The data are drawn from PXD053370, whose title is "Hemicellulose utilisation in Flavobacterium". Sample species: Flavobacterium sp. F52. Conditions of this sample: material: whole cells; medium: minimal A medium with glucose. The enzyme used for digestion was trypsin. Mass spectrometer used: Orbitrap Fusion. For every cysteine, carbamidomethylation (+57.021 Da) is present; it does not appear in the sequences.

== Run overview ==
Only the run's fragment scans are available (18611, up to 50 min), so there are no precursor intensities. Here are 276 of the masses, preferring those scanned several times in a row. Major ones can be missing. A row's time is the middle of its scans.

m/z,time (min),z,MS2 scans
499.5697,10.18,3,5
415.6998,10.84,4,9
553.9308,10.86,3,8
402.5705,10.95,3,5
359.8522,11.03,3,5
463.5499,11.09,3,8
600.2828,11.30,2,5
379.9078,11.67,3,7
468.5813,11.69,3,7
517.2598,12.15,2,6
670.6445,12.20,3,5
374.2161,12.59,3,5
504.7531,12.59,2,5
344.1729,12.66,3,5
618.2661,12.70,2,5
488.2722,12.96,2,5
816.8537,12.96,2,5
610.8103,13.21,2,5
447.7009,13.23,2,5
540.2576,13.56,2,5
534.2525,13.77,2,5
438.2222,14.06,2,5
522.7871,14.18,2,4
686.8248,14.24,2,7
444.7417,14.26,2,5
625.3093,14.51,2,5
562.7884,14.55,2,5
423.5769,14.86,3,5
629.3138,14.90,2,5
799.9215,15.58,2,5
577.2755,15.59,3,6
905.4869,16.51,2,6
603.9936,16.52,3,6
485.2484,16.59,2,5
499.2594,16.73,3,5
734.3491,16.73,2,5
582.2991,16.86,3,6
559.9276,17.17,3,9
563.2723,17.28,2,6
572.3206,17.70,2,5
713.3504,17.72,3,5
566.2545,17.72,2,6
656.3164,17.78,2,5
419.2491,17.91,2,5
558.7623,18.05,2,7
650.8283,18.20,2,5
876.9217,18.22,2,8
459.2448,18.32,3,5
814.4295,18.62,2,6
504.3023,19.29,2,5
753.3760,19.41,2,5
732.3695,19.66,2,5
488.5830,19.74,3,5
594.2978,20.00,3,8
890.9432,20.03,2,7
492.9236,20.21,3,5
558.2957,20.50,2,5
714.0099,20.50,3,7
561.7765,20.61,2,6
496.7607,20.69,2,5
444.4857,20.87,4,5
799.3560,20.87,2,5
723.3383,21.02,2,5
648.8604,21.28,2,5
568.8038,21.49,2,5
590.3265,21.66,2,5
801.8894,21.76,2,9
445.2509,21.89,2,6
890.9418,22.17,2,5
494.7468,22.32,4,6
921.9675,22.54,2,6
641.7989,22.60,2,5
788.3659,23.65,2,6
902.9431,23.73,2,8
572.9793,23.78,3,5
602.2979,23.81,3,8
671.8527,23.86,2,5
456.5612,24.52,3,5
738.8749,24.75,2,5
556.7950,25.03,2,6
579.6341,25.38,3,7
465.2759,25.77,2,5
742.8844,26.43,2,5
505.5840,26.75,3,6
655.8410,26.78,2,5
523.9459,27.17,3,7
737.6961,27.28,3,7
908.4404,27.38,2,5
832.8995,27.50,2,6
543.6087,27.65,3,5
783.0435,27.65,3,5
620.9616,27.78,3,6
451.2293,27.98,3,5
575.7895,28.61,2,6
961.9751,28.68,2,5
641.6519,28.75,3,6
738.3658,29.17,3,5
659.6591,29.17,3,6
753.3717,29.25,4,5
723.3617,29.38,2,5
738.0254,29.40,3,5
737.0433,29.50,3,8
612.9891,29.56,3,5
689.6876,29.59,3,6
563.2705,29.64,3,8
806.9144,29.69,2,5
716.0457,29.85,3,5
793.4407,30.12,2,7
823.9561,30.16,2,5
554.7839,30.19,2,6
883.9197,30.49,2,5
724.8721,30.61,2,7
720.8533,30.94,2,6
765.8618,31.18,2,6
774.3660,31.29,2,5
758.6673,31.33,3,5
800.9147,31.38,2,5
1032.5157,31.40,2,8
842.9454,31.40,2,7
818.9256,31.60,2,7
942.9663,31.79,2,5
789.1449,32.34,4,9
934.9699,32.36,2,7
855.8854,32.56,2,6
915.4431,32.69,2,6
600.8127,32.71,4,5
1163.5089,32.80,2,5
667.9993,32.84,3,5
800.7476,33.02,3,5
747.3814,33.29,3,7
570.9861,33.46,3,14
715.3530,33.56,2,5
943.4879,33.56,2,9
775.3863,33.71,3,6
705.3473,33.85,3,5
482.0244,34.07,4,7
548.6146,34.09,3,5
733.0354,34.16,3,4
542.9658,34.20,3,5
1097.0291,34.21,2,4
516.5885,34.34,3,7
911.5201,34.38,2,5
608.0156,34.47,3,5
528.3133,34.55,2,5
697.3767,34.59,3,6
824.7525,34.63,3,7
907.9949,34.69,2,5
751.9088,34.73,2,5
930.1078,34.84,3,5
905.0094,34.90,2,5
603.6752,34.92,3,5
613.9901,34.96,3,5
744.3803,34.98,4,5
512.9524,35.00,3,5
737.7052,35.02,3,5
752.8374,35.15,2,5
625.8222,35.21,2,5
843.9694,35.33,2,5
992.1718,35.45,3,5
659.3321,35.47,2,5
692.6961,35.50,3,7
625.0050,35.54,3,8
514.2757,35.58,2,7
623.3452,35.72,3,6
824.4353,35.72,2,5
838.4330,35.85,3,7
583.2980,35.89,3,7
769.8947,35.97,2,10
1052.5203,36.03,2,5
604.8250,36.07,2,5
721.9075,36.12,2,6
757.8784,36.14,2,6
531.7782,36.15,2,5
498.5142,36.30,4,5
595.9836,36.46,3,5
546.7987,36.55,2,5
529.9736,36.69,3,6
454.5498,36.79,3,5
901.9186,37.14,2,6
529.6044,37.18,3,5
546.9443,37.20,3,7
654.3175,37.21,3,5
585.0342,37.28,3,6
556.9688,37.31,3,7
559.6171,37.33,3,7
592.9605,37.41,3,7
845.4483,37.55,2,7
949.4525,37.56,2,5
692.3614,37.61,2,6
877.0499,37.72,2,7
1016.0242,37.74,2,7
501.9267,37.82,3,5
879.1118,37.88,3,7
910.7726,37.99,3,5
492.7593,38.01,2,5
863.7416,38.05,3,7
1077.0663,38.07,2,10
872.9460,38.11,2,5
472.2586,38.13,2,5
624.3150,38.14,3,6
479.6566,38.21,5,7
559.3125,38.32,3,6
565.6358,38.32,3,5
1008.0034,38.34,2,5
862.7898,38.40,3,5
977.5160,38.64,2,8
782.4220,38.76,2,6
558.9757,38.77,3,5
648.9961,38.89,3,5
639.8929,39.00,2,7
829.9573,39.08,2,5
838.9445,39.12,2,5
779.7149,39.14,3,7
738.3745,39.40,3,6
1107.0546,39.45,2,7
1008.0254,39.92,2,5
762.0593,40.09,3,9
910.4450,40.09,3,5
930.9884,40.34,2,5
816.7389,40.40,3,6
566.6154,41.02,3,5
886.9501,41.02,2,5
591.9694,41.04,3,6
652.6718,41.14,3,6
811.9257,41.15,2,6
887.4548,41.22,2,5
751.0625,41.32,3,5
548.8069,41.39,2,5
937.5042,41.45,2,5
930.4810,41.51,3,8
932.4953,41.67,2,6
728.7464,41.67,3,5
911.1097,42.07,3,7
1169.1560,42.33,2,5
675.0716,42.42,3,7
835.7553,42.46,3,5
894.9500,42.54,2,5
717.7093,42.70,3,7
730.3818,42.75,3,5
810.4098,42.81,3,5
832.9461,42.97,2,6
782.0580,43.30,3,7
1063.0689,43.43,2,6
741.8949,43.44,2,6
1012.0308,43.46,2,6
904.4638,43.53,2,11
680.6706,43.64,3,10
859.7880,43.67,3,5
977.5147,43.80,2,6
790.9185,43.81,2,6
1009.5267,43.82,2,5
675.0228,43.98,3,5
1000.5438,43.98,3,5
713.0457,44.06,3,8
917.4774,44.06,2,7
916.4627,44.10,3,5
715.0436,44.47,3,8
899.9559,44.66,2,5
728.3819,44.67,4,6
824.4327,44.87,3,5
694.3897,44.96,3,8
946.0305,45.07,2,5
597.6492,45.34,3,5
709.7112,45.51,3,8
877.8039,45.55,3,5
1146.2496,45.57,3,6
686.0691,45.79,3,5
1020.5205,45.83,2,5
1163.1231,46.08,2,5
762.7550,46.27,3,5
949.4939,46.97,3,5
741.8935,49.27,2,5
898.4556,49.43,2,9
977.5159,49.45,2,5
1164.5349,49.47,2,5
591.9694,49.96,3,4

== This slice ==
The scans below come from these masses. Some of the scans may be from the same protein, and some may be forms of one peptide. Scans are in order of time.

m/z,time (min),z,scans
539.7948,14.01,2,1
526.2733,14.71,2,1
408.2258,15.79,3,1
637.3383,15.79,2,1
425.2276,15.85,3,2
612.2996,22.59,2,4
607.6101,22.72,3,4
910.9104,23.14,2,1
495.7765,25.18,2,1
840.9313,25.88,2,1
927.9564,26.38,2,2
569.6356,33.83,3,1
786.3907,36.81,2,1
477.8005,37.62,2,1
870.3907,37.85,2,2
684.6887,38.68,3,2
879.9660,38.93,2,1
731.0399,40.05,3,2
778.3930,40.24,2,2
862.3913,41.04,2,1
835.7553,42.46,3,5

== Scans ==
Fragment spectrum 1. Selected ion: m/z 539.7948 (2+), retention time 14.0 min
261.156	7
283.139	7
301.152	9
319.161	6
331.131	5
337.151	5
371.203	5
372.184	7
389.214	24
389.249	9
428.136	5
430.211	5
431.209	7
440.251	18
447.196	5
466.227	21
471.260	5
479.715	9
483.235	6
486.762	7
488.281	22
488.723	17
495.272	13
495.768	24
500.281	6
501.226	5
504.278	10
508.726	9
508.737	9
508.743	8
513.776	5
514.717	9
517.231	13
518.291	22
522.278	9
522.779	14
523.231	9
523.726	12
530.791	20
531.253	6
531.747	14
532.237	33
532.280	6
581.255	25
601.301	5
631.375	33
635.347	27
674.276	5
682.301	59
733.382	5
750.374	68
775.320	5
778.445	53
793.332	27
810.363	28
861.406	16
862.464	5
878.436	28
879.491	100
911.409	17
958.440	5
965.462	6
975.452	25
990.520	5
Fragment assignments:
mz,ion
389.249,y3
518.291,y4
631.375,y5
778.445,y6
879.491,y7
440.251,y7²⁺
504.278,y8²⁺
301.152,b3
500.281,y4-H2O
862.464,y7-NH3
990.520,y8-NH3
495.272,y8-H2O²⁺
495.768,y8-NH3²⁺
283.139,b3-H2O
430.211,b4-H2O
530.791,parent-H2O²⁺
372.184,internal ENK
Match: AQTFLENKK
Estimated probability: 99%
Runners-up: none close
Apparently also in the isolation window: NSQDFVQNK (2+, m/z 540.25): y2 261.156, y3 389.214, y4 488.281, y5 635.347, y6 750.374, y7 878.436, y8 965.462

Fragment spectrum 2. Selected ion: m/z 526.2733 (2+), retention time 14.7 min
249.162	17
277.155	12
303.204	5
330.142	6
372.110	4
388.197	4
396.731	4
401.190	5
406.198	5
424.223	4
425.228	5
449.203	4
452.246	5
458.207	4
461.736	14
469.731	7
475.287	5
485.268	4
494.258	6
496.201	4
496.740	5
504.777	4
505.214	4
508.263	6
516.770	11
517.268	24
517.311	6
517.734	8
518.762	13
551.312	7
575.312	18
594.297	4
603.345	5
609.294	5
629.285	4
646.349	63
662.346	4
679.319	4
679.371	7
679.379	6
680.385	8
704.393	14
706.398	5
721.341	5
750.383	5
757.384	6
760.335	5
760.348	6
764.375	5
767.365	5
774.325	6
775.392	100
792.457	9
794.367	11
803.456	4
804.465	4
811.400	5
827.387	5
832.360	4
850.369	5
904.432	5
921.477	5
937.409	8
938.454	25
Fragment assignments:
mz,ion
303.204,y3
575.312,y6
646.349,y7
775.392,y8
388.197,y8²⁺
938.454,y9
469.731,y9²⁺
277.155,b2
406.198,b3
757.384,y8-H2O
249.162,a2
517.268,parent-H2O²⁺
330.142,internal SNAG
Match: LYEASNAGVK
Estimated probability: 99%
Runners-up: none close
Source protein: Polyphosphate kinase (ppk, A0A444VX40, Flavobacterium anhuiense)

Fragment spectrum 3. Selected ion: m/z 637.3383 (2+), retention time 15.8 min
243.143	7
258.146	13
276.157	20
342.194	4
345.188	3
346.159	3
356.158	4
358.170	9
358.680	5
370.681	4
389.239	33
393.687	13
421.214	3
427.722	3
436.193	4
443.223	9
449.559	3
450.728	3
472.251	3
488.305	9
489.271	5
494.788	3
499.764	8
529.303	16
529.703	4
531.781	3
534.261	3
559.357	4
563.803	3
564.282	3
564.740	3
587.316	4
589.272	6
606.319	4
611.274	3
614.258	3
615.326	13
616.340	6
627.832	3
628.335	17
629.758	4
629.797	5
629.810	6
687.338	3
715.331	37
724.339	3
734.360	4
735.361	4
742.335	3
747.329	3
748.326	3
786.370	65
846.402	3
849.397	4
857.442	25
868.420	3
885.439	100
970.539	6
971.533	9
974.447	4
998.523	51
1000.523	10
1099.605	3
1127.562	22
Fragment assignments:
mz,ion
276.157,y2
389.239,y3
488.305,y4
529.303,y9²⁺
472.251,b4
715.331,b6
358.170,b6²⁺
786.370,b7
393.687,b7²⁺
885.439,b8
443.223,b8²⁺
998.523,b9
499.764,b9²⁺
1127.562,b10
564.282,b10²⁺
258.146,y2-H2O
356.158,b3-NH3
868.420,b8-NH3
345.188,a3
687.338,a6
857.442,a8
628.335,parent-H2O²⁺
Match: TDRVNEAVLEK
Estimated probability: 99%
Runners-up: none close
Source protein: Formylglycine-generating sulfatase enzyme (BB050_01059, A0AAC9D035, Flavobacterium anhuiense)

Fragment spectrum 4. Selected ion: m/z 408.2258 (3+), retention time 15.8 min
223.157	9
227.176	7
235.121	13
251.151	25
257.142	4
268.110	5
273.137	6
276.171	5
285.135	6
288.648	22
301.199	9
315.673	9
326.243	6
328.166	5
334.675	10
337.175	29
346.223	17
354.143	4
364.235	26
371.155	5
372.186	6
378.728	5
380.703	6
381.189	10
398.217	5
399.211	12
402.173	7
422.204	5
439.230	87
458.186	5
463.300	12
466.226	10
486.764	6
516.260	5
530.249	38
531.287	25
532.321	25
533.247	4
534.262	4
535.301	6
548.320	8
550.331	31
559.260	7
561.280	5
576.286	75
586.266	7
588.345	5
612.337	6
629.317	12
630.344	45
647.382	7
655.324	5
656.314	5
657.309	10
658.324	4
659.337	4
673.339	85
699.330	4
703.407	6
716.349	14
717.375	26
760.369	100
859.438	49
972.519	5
Fragment assignments:
mz,ion
276.171,y2
439.230,y3
576.286,y4
288.648,y4²⁺
673.339,y5
337.175,y5²⁺
760.369,y6
859.438,y7
972.519,y8
486.764,y8²⁺
251.151,b2
364.235,b3
463.300,b4
550.331,b5
647.382,b6
422.204,y3-NH3
559.260,y4-NH3
655.324,y5-H2O
656.314,y5-NH3
328.166,y5-H2O²⁺
346.223,b3-H2O
532.321,b5-H2O
223.157,a2
227.176,internal LI
326.243,internal LIV
402.173,internal HYT
Match: HLIVSPHYTR
Estimated probability: 99%
Runners-up: none close
Source protein: Polyphosphate kinase (ppk, A0A444VX40, Flavobacterium anhuiense)
Apparently also in the isolation window: NAGYTSVMSHR (3+, m/z 408.19): y3 399.211, y4 530.249, y5 629.317, y6 716.349

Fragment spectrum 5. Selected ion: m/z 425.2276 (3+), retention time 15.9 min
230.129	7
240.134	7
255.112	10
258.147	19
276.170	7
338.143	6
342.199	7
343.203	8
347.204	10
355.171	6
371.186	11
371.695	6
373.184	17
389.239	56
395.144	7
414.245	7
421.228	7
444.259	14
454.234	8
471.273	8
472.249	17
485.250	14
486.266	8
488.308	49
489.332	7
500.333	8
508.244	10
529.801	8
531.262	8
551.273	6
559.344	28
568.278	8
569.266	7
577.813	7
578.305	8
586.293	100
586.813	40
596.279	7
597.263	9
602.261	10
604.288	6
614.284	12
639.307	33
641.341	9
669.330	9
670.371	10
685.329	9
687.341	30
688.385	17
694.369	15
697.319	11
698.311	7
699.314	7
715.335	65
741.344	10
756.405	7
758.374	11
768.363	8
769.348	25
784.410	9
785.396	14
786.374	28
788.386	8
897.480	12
The same neutral mass as scan 3, in a different charge state and at about the same time. Recurring here: that scan's b4, b6, b7, y3 and y4.
Fragment assignments:
mz,ion
389.239,y3
488.308,y4
559.344,y5
688.385,y6
586.813,y10²⁺
373.184,b3
472.249,b4
586.293,b5
715.335,b6
786.374,b7
258.147,y2-H2O
670.371,y6-H2O
784.410,y7-H2O
785.396,y7-NH3
577.813,y10-H2O²⁺
578.305,y10-NH3²⁺
355.171,b3-H2O
454.234,b4-H2O
568.278,b5-H2O
569.266,b5-NH3
697.319,b6-H2O
698.311,b6-NH3
768.363,b7-H2O
769.348,b7-NH3
687.341,a6
758.374,a7
342.199,internal VLE
Match: TDRVNEAVLEK
Estimated probability: 99%
Runners-up: none close
Source protein: Formylglycine-generating sulfatase enzyme (BB050_01059, A0AAC9D035, Flavobacterium anhuiense)

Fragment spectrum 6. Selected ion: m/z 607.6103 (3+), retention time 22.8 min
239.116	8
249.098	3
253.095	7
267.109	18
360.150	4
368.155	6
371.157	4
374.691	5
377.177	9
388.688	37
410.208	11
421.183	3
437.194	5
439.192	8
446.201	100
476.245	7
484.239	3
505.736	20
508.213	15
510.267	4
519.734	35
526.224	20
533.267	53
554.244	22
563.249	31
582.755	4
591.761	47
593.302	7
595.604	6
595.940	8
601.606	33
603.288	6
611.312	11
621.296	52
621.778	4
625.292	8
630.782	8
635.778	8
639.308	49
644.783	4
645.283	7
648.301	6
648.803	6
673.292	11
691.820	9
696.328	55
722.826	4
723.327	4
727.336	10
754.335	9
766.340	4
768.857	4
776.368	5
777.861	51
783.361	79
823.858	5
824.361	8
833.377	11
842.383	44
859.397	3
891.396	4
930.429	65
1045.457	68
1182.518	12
Fragment assignments:
mz,ion
377.177,y3
476.245,y4
533.267,y5
696.328,y6
783.361,y7
930.429,y8
1045.457,y9
1182.518,y10
591.761,y10²⁺
648.301,y11²⁺
691.820,y12²⁺
727.336,y13²⁺
777.861,y14²⁺
842.383,y15²⁺
267.109,b2
368.155,b3
439.192,b4
526.224,b5
639.308,b6
776.368,b7
388.688,b7²⁺
891.396,b8
446.201,b8²⁺
519.734,b9²⁺
563.249,b10²⁺
644.783,b11²⁺
673.292,b12²⁺
722.826,b13²⁺
766.340,b14²⁺
823.858,b15²⁺
360.150,y3-NH3
582.755,y10-H2O²⁺
768.857,y14-H2O²⁺
833.377,y15-H2O²⁺
249.098,b2-H2O
421.183,b4-H2O
508.213,b5-H2O
621.296,b6-H2O
437.194,b8-H2O²⁺
554.244,b10-H2O²⁺
635.778,b11-H2O²⁺
239.116,a2
611.312,a6
601.606,parent-H2O³⁺
253.095,internal HD
645.283,b11²⁺ 13C
648.803,y11²⁺ 13C
723.327,b13²⁺ 13C
824.361,b15²⁺ 13C
Match: HETASIHDFSYGVSDR
Estimated probability: 99%
Runners-up: none close

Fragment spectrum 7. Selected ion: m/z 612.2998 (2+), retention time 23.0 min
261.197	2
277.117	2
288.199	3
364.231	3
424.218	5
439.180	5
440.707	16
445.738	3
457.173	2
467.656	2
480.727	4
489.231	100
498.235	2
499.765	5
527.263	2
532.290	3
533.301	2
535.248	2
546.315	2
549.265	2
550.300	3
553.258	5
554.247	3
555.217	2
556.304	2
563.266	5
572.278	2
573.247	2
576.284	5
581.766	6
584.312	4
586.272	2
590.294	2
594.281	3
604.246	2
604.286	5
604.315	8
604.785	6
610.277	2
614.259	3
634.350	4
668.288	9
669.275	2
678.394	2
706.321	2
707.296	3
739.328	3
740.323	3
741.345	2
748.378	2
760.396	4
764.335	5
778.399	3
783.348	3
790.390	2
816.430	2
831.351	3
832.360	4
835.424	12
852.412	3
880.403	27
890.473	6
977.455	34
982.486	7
Fragment assignments:
mz,ion
424.218,y3
553.258,y4
783.348,y6
880.403,y7
440.707,y7²⁺
977.455,y8
489.231,y8²⁺
535.248,y4-H2O
554.247,y9-NH3²⁺
668.288,internal PPTEEN
Match: VFPPTEENYK
Estimated probability: 99%
Runners-up: none close
Source protein: Formylglycine-generating sulfatase enzyme (BB050_01059, A0AAC9D035, Flavobacterium anhuiense)

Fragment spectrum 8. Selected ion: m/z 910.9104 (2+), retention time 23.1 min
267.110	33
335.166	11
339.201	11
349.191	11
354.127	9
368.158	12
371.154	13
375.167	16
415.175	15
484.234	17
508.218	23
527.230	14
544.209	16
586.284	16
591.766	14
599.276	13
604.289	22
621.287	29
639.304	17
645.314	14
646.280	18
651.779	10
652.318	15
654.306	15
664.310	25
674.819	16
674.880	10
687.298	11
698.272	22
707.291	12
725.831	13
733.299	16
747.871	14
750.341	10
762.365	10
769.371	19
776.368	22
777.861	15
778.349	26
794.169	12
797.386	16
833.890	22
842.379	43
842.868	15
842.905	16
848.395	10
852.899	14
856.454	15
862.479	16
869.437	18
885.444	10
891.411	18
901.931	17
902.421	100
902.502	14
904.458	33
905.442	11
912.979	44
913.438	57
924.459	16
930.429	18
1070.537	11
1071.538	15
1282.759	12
Same neutral mass as scan 6, in a different charge state and at about the same time. Shared peaks include that scan's b3, b6, b7, b8, y8, y10²⁺, y14²⁺ and y15²⁺.
Fragment assignments:
mz,ion
930.429,y8
591.766,y10²⁺
777.861,y14²⁺
842.379,y15²⁺
267.110,b2
368.158,b3
639.304,b6
776.368,b7
891.411,b8
508.218,b5-H2O
621.287,b6-H2O
Match: HETASIHDFSYGVSDR
Estimated probability: 90%
Runners-up: none close

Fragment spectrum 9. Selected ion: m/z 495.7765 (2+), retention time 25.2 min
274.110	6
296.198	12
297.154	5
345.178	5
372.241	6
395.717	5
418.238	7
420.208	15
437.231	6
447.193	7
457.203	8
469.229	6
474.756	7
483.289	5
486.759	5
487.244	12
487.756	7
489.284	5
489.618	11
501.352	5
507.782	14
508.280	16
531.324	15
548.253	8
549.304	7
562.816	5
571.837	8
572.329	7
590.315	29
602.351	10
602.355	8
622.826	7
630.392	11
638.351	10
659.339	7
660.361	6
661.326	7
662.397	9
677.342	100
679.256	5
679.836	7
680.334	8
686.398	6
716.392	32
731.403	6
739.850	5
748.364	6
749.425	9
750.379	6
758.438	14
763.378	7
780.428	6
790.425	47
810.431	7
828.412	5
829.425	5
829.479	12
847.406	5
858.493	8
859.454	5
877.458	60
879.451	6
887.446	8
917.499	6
Fragment assignments:
mz,ion
420.208,y4
590.315,y6
677.342,y7
790.425,y8
395.717,y8²⁺
877.458,y9
659.339,y7-H2O
859.454,y9-H2O
296.198,b3-H2O
345.178,internal SLSG
Match: LSLSGISGEK
Estimated probability: 99%
Runners-up: none close
Source protein: Polyphosphate kinase (ppk, A0A444VX40, Flavobacterium anhuiense)

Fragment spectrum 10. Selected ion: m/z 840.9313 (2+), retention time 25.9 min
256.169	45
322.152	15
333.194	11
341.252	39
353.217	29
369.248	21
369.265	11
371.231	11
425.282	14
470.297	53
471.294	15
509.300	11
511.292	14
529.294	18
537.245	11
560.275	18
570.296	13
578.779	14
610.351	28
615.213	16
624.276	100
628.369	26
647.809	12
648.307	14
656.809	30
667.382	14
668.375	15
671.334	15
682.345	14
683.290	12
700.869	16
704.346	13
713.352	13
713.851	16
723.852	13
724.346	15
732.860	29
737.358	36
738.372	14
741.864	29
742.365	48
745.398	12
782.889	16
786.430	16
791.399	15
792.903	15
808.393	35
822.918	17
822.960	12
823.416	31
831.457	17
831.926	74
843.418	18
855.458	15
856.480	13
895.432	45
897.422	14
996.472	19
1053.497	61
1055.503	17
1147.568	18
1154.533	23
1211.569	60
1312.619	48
Fragment assignments:
mz,ion
1154.533,y10
1211.569,y11
741.864,y14²⁺
791.399,y15²⁺
470.297,b5
732.860,y14-H2O²⁺
782.889,y15-NH3²⁺
831.926,parent-H2O²⁺
371.231,internal VALS
742.365,y14²⁺ 13C
Match: VVALSGGYSREEANTK
Estimated probability: 90%
Runners-up: none close

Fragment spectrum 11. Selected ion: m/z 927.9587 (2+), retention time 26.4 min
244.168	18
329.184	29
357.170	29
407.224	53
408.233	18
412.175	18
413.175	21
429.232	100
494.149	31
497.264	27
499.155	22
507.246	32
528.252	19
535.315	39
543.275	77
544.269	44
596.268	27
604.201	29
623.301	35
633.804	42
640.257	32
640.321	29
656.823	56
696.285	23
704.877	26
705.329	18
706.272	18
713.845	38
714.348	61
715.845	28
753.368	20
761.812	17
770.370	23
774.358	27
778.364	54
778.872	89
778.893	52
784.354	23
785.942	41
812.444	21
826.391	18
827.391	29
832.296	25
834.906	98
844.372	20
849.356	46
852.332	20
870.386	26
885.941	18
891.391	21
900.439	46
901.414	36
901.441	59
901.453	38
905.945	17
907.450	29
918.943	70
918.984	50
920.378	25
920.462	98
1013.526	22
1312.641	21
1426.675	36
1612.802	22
Fragment assignments:
mz,ion
244.168,y2
407.224,y3
535.315,y4
900.439,y7
1013.526,y8
1312.641,y11
656.823,y11²⁺
1426.675,y12
713.845,y12²⁺
778.364,y13²⁺
834.906,y14²⁺
429.232,b4
543.275,b5
640.321,b6
705.329,y12-NH3²⁺
826.391,y14-NH3²⁺
623.301,b6-NH3
715.845,b13-H2O²⁺
918.943,parent-H2O²⁺
714.348,y12²⁺ 13C
778.872,y13²⁺ 13C
Match: SVIENPSDISYDKYPK
Estimated probability: 99%
Runners-up: none close

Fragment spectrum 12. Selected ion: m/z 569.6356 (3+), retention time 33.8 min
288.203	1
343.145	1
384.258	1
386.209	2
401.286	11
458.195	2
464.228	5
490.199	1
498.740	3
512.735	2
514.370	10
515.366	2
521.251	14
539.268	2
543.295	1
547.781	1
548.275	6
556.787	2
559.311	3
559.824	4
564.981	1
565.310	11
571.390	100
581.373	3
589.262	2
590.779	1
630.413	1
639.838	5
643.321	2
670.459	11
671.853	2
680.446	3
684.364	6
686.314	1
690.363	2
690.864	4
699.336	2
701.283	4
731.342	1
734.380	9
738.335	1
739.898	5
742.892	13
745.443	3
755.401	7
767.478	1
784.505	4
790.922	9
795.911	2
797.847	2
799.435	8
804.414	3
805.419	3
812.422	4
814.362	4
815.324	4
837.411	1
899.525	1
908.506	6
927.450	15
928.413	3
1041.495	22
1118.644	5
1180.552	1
Fragment assignments:
mz,ion
630.413,y5
745.443,y6
908.506,y7
1118.644,y9
559.824,y9²⁺
639.838,y10²⁺
690.363,y11²⁺
739.898,y12²⁺
804.414,y13²⁺
589.262,b5
686.314,b6
795.911,y13-NH3²⁺
690.864,y11²⁺ 13C
Match: VEVTCPIYDLEIKK
Estimated probability: 90%
Runners-up: none close
Source protein: Polyphosphate kinase (ppk, A0A444VX40, Flavobacterium anhuiense)

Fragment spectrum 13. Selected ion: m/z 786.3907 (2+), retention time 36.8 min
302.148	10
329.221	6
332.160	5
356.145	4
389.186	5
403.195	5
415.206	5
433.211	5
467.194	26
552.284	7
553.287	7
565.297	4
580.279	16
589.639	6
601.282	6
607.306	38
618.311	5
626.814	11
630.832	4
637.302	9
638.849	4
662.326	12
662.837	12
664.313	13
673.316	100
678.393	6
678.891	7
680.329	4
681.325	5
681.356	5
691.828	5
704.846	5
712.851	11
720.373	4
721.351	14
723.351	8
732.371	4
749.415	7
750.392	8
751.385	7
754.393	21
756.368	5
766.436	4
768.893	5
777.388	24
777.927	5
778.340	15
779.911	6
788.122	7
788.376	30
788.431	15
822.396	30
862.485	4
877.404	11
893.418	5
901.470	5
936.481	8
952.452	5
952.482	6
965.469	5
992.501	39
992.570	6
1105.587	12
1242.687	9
Fragment assignments:
mz,ion
607.306,y5
721.351,y6
822.396,y7
992.501,y9
1105.587,y10
626.814,y11²⁺
662.326,y12²⁺
712.851,y13²⁺
467.194,b4
580.279,b5
637.302,b6
750.392,b7
965.469,b9
302.148,b3-H2O
403.195,b4-CH4SO
732.371,b7-H2O
901.470,b9-CH4SO
552.284,a5
754.393,parent-CH4SO²⁺
777.388,parent-H2O²⁺
332.160,internal AM[Oxidation]L
389.186,internal AM[Oxidation]LG
433.211,internal TAM[Oxidation]L
Match: FTAM[Oxidation]LGITNPTDFK
Estimated probability: 65%
Runners-up: FTAM[Oxidation]LGLTNPTDFK (30%)
Mass alone cannot separate the I and L versions.
Source protein: Beta-barrel porin-2, OmpL-like. bbp2 (SAMN02927916_2972, A0ABY0LYF5, Flavobacterium anhuiense)

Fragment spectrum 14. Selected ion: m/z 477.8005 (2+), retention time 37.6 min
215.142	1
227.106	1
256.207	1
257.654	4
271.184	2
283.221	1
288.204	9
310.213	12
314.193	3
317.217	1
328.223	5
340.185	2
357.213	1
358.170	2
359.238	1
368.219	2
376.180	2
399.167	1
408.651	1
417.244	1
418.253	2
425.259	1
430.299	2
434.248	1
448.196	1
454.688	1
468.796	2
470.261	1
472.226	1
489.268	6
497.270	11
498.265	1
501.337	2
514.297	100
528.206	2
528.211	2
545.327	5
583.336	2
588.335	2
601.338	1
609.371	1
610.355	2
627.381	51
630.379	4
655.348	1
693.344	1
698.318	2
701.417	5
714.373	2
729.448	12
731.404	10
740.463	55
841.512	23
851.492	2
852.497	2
Fragment assignments:
mz,ion
288.204,y2
417.244,y3
514.297,y4
257.654,y4²⁺
627.381,y5
314.193,y5²⁺
740.463,y6
841.512,y7
215.142,b2
328.223,b3
497.270,y4-NH3
609.371,y5-H2O
610.355,y5-NH3
310.213,b3-H2O
468.796,parent-H2O²⁺
340.185,internal IPE
Match: LTIIPELR
Estimated probability: 99%
Runners-up: none close
Source protein: Beta-barrel porin-2, OmpL-like. bbp2 (SAMN02927916_2972, A0ABY0LYF5, Flavobacterium anhuiense)

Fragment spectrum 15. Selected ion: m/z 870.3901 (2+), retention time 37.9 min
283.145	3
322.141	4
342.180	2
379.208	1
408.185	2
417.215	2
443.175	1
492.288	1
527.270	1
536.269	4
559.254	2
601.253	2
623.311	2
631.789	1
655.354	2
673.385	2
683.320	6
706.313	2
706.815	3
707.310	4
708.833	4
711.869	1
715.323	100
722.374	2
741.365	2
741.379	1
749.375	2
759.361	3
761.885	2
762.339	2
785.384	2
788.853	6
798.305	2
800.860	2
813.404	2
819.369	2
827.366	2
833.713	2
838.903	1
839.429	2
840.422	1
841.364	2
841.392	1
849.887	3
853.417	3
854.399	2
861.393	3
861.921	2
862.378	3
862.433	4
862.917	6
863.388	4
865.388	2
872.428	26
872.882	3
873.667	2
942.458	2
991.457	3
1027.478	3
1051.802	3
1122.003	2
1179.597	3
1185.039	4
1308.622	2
Fragment assignments:
mz,ion
379.208,y3
492.288,y4
655.354,y5
942.458,y8
715.323,y12²⁺
788.853,y13²⁺
408.185,b3
798.305,b6
853.417,y7-H2O
854.399,y7-NH3
683.320,y12-CH4SO²⁺
706.313,y12-H2O²⁺
706.815,y12-NH3²⁺
283.145,a2
861.393,parent-H2O²⁺
707.310,y12-NH3²⁺ 13C
Match: YFPQDM[Oxidation]ATDYIGFR
Estimated probability: 99%
Runners-up: none close
Source protein: Formylglycine-generating sulfatase enzyme (BB050_01059, A0AAC9D035, Flavobacterium anhuiense)

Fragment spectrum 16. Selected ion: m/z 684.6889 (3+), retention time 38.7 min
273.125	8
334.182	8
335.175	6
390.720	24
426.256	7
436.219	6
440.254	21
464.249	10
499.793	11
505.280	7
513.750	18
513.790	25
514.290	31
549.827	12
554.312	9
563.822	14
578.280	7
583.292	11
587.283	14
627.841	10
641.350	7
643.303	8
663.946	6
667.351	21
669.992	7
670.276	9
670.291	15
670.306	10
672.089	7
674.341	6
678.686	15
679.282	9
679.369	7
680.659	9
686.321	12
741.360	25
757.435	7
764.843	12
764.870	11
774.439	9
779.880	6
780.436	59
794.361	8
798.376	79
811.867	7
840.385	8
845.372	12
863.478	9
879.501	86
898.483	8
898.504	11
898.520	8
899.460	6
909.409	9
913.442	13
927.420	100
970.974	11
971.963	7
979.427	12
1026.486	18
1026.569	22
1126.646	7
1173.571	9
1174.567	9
Fragment assignments:
mz,ion
335.175,y3
436.219,y4
583.292,y5
741.360,y7
798.376,y8
927.420,y9
1026.486,y10
513.750,y10²⁺
1173.571,y11
587.283,y11²⁺
667.351,b7
334.182,b7²⁺
780.436,b8
390.720,b8²⁺
879.501,b9
440.254,b9²⁺
1026.569,b10
513.790,b10²⁺
627.841,b12²⁺
909.409,y9-H2O
578.280,y11-H2O²⁺
505.280,b10-NH3²⁺
554.312,b11-H2O²⁺
678.686,parent-H2O³⁺
514.290,b10²⁺ 13C
1174.567,y11 13C
Match: KQQAGPGLVFVEGGTFTMGK
Estimated probability: 99%
Runners-up: none close
Source protein: Formylglycine-generating sulfatase enzyme (BB050_01059, A0AAC9D035, Flavobacterium anhuiense)

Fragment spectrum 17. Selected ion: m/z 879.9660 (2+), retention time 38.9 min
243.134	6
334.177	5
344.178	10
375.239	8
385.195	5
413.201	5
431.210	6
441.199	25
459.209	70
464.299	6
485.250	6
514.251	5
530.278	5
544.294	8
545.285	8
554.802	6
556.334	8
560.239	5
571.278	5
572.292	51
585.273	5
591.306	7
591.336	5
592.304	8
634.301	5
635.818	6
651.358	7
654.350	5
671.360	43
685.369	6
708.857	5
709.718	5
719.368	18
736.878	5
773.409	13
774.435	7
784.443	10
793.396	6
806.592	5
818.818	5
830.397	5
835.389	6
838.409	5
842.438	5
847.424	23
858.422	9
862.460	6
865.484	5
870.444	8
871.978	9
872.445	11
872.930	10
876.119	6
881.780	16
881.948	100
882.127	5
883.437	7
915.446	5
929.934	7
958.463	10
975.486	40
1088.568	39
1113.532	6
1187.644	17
Fragment assignments:
mz,ion
591.306,y5
719.368,y6
847.424,y7
975.486,y8
1088.568,y9
1187.644,y10
459.209,b4
572.292,b5
671.360,b6
784.443,b7
830.397,y7-NH3
958.463,y8-NH3
441.199,b4-H2O
431.210,a4
544.294,a5
243.134,internal EI
344.178,internal ITE
Match: DITEIVIQQQSESLR
Estimated probability: 99%
Runners-up: none close
Source protein: Polyphosphate kinase (ppk, A0A444VX40, Flavobacterium anhuiense)

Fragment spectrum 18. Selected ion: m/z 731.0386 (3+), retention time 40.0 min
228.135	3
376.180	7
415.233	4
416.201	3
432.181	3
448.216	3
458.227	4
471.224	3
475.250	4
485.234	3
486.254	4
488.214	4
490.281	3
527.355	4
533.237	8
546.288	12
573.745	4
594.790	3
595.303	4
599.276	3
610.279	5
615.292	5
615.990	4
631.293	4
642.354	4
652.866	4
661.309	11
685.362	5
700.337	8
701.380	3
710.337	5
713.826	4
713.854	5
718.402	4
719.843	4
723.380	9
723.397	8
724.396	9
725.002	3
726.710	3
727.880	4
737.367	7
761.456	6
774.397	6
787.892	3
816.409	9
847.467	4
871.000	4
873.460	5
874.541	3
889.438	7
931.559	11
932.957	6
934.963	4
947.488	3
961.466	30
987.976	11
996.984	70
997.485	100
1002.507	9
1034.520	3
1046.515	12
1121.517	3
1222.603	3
Fragment assignments:
mz,ion
376.180,y3
475.250,y4
546.288,y5
661.309,y6
774.397,y7
873.460,y8
1002.507,y9
1222.603,y11
889.438,y16²⁺
932.957,y17²⁺
961.466,y18²⁺
996.984,y19²⁺
1046.515,y20²⁺
595.303,b12²⁺
458.227,y4-NH3
987.976,y19-H2O²⁺
228.135,internal VAG
997.485,y19²⁺ 13C
Match: VVAGSFGTHIGYEVLDAVDNK
Estimated probability: 99%
Runners-up: none close
Source protein: Beta-barrel porin-2, OmpL-like. bbp2 (SAMN02927916_2972, A0ABY0LYF5, Flavobacterium anhuiense)

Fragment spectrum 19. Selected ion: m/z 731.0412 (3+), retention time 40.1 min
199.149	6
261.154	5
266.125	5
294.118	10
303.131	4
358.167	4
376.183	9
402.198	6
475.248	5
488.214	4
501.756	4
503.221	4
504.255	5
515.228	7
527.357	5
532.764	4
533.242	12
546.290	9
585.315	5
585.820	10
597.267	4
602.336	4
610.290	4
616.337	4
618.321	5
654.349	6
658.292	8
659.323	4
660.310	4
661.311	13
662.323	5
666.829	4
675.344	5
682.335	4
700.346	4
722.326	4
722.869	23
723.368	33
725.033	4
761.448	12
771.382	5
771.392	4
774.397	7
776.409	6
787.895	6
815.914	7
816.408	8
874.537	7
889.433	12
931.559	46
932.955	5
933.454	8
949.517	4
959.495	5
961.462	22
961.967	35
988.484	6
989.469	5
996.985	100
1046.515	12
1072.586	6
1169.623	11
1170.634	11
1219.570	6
The same precursor as scan 18 and at about the same time. Shared peaks include scan 18's y5, y6, y7, y16²⁺, y17²⁺, y18²⁺, y19²⁺ and y20²⁺.
Fragment assignments:
mz,ion
261.154,y2
376.183,y3
475.248,y4
546.290,y5
661.311,y6
774.397,y7
501.756,y9²⁺
815.914,y15²⁺
889.433,y16²⁺
932.955,y17²⁺
961.462,y18²⁺
996.985,y19²⁺
1046.515,y20²⁺
618.321,b7
358.167,y3-H2O
700.346,b14-H2O²⁺
725.033,parent-H2O³⁺
933.454,y17²⁺ 13C
961.967,y18²⁺ 13C
Match: VVAGSFGTHIGYEVLDAVDNK
Estimated probability: 99%
Runners-up: none close
Source protein: Beta-barrel porin-2, OmpL-like. bbp2 (SAMN02927916_2972, A0ABY0LYF5, Flavobacterium anhuiense)

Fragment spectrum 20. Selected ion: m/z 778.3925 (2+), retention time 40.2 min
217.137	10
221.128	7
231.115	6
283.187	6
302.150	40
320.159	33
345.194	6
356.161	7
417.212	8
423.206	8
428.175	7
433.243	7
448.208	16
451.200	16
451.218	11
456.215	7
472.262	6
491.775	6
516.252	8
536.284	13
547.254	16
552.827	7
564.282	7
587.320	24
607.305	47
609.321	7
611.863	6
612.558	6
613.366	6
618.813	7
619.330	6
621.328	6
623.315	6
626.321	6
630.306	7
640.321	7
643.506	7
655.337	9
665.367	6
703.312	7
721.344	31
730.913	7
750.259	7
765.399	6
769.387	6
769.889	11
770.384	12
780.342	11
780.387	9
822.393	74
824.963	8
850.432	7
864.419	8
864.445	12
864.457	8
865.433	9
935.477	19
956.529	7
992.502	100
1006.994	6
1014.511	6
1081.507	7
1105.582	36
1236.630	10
Fragment assignments:
mz,ion
607.305,y5
721.344,y6
822.393,y7
935.477,y8
992.502,y9
1105.582,y10
1236.630,y11
618.813,y11²⁺
320.159,b3
451.200,b4
564.282,b5
231.115,b2-H2O
302.150,b3-H2O
221.128,a2
423.206,a4
536.284,a5
769.387,parent-H2O²⁺
769.889,parent-NH3²⁺
417.212,internal TAML
428.175,internal NPTD
770.384,parent-NH3²⁺ 13C
Match: FTAMLGITNPTDFK
Estimated probability: 65%
Runners-up: FTAMLGLTNPTDFK (30%)
Mass alone cannot separate the I and L versions.
Source protein: Beta-barrel porin-2, OmpL-like. bbp2 (SAMN02927916_2972, A0ABY0LYF5, Flavobacterium anhuiense)

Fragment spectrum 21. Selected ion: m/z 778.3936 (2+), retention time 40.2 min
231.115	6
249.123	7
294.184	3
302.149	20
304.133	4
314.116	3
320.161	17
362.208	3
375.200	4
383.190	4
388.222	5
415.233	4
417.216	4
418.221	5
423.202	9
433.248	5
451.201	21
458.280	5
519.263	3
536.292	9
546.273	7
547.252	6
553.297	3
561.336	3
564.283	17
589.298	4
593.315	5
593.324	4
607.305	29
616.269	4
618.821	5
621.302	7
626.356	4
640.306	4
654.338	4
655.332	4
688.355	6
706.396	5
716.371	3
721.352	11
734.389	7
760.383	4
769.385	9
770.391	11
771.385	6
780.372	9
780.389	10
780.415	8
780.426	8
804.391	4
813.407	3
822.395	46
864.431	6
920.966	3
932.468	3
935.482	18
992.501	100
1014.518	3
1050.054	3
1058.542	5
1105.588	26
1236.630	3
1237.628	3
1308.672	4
Fragment assignments:
mz,ion
294.184,y2
607.305,y5
721.352,y6
822.395,y7
935.482,y8
992.501,y9
1105.588,y10
553.297,y10²⁺
1236.630,y11
618.821,y11²⁺
654.338,y12²⁺
249.123,b2
320.161,b3
451.201,b4
564.283,b5
621.302,b6
734.389,b7
589.298,y5-H2O
804.391,y7-H2O
231.115,b2-H2O
302.149,b3-H2O
546.273,b5-H2O
716.371,b7-H2O
423.202,a4
536.292,a5
593.315,a6
706.396,a7
769.385,parent-H2O²⁺
304.133,internal TAM
415.233,internal MLGI
417.216,internal TAML
1237.628,y11 13C
Match: FTAMLGITNPTDFK
Estimated probability: 65%
Runners-up: FTAMLGLTNPTDFK (30%)
Mass alone cannot separate the I and L versions.
Source protein: Beta-barrel porin-2, OmpL-like. bbp2 (SAMN02927916_2972, A0ABY0LYF5, Flavobacterium anhuiense)

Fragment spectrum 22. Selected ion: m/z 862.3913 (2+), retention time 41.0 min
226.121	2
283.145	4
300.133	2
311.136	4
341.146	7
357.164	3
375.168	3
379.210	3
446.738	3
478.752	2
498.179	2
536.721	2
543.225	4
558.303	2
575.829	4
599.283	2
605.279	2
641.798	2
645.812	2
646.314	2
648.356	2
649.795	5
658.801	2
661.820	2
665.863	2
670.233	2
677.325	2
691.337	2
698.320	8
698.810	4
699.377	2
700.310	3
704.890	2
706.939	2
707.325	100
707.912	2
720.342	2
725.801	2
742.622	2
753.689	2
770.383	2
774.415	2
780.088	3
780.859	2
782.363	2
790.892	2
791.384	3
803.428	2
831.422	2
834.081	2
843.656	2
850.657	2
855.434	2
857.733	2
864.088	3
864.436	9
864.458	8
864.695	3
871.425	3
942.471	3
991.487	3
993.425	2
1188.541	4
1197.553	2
Against scan 15, this peptide measures about 16.00 Da lighter. The peaks in common include that scan's y3 and y8. Shifted by that mass, divided by the ion's charge: scan 15's y12²⁺ to 707.325, y13²⁺ to 780.859.
Fragment assignments:
mz,ion
379.210,y3
770.383,y6
871.425,y7
942.471,y8
1188.541,y10
658.801,y11²⁺
707.325,y12²⁺
780.859,y13²⁺
311.136,b2
649.795,y11-H2O²⁺
698.320,y12-H2O²⁺
698.810,y12-NH3²⁺
283.145,a2
341.146,internal PQD
543.225,internal PQDMA
Match: YFPQDMATDYIGFR
Estimated probability: 99%
Runners-up: none close
Source protein: Formylglycine-generating sulfatase enzyme (BB050_01059, A0AAC9D035, Flavobacterium anhuiense)

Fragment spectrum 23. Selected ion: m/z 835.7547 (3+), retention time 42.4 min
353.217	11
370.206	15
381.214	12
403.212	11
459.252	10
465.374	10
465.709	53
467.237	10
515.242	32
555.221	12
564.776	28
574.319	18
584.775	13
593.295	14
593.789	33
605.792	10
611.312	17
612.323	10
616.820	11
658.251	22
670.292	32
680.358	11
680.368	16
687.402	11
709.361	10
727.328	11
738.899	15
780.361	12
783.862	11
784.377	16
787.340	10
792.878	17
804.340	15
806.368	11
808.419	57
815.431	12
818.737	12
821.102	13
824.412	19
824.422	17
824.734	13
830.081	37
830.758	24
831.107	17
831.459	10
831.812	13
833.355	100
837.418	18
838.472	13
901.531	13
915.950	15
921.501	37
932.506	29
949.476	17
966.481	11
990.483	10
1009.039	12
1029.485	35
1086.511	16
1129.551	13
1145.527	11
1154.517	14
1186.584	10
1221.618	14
Fragment assignments:
mz,ion
381.214,y3
680.358,y6
808.419,y7
921.501,y8
1221.618,y10
611.312,y10²⁺
738.899,y13²⁺
670.292,b6
833.355,b7
465.709,b8²⁺
1029.485,b9
515.242,b9²⁺
564.776,b10²⁺
593.295,b11²⁺
792.878,b14²⁺
584.775,b11-NH3²⁺
784.377,b14-NH3²⁺
830.081,parent-NH3³⁺
353.217,internal PVVG
370.206,internal VGVN
Match: HPSYANYPVVGVNWIQAVEFSK
Estimated probability: 99%
Runners-up: none close
Source protein: Formylglycine-generating sulfatase enzyme (BB050_01059, A0AAC9D035, Flavobacterium anhuiense)

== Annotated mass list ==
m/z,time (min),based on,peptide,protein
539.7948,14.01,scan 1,AQTFLENKK,-
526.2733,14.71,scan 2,LYEASNAGVK,ppk
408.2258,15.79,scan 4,HLIVSPHYTR,ppk
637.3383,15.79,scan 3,TDRVNEAVLEK,Formylglycine-generating sulfatase enzyme (A0AAC9D035)
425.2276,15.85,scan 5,TDRVNEAVLEK,Formylglycine-generating sulfatase enzyme (A0AAC9D035)
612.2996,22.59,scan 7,VFPPTEENYK,Formylglycine-generating sulfatase enzyme (A0AAC9D035)
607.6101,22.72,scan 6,HETASIHDFSYGVSDR,-
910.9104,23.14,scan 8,HETASIHDFSYGVSDR,-
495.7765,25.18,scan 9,LSLSGISGEK,ppk
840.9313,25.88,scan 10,VVALSGGYSREEANTK,-
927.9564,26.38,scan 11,SVIENPSDISYDKYPK,-
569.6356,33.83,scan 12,VEVTCPIYDLEIKK,ppk
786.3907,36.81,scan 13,FTAM[Oxidation]LGITNPTDFK (I or L uncertain),"Beta-barrel porin-2, OmpL-like. bbp2 (A0ABY0LYF5)"
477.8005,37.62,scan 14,LTIIPELR,"Beta-barrel porin-2, OmpL-like. bbp2 (A0ABY0LYF5)"
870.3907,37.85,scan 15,YFPQDM[Oxidation]ATDYIGFR,Formylglycine-generating sulfatase enzyme (A0AAC9D035)
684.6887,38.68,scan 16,KQQAGPGLVFVEGGTFTMGK,Formylglycine-generating sulfatase enzyme (A0AAC9D035)
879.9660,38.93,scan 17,DITEIVIQQQSESLR,ppk
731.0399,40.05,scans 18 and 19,VVAGSFGTHIGYEVLDAVDNK,"Beta-barrel porin-2, OmpL-like. bbp2 (A0ABY0LYF5)"
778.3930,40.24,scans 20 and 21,FTAMLGITNPTDFK (I or L uncertain),"Beta-barrel porin-2, OmpL-like. bbp2 (A0ABY0LYF5)"
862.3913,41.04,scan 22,YFPQDMATDYIGFR,Formylglycine-generating sulfatase enzyme (A0AAC9D035)
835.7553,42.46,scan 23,HPSYANYPVVGVNWIQAVEFSK,Formylglycine-generating sulfatase enzyme (A0AAC9D035)

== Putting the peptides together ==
- Scans 2, 4, 9, 12 and 17: 5 peptides of Polyphosphate kinase (ppk, A0A444VX40, Flavobacterium anhuiense). These scans cover residues 59-68, 81-95, 498-507, 545-554 and 618-631 of its 692 residues.
- Scans 3, 5, 7, 15, 16, 22 and 23: 5 peptides of Formylglycine-generating sulfatase enzyme (BB050_01059, A0AAC9D035, Flavobacterium anhuiense). These scans cover residues 55-74, 117-126, 156-177, 180-190 and 530-543 of its 561 residues.
- Scans 13, 14, 18, 19, 20 and 21: 3 peptides of Beta-barrel porin-2, OmpL-like. bbp2 (SAMN02927916_2972, A0ABY0LYF5, Flavobacterium anhuiense). These scans cover residues 123-143, 170-183 and 325-332 of its 363 residues.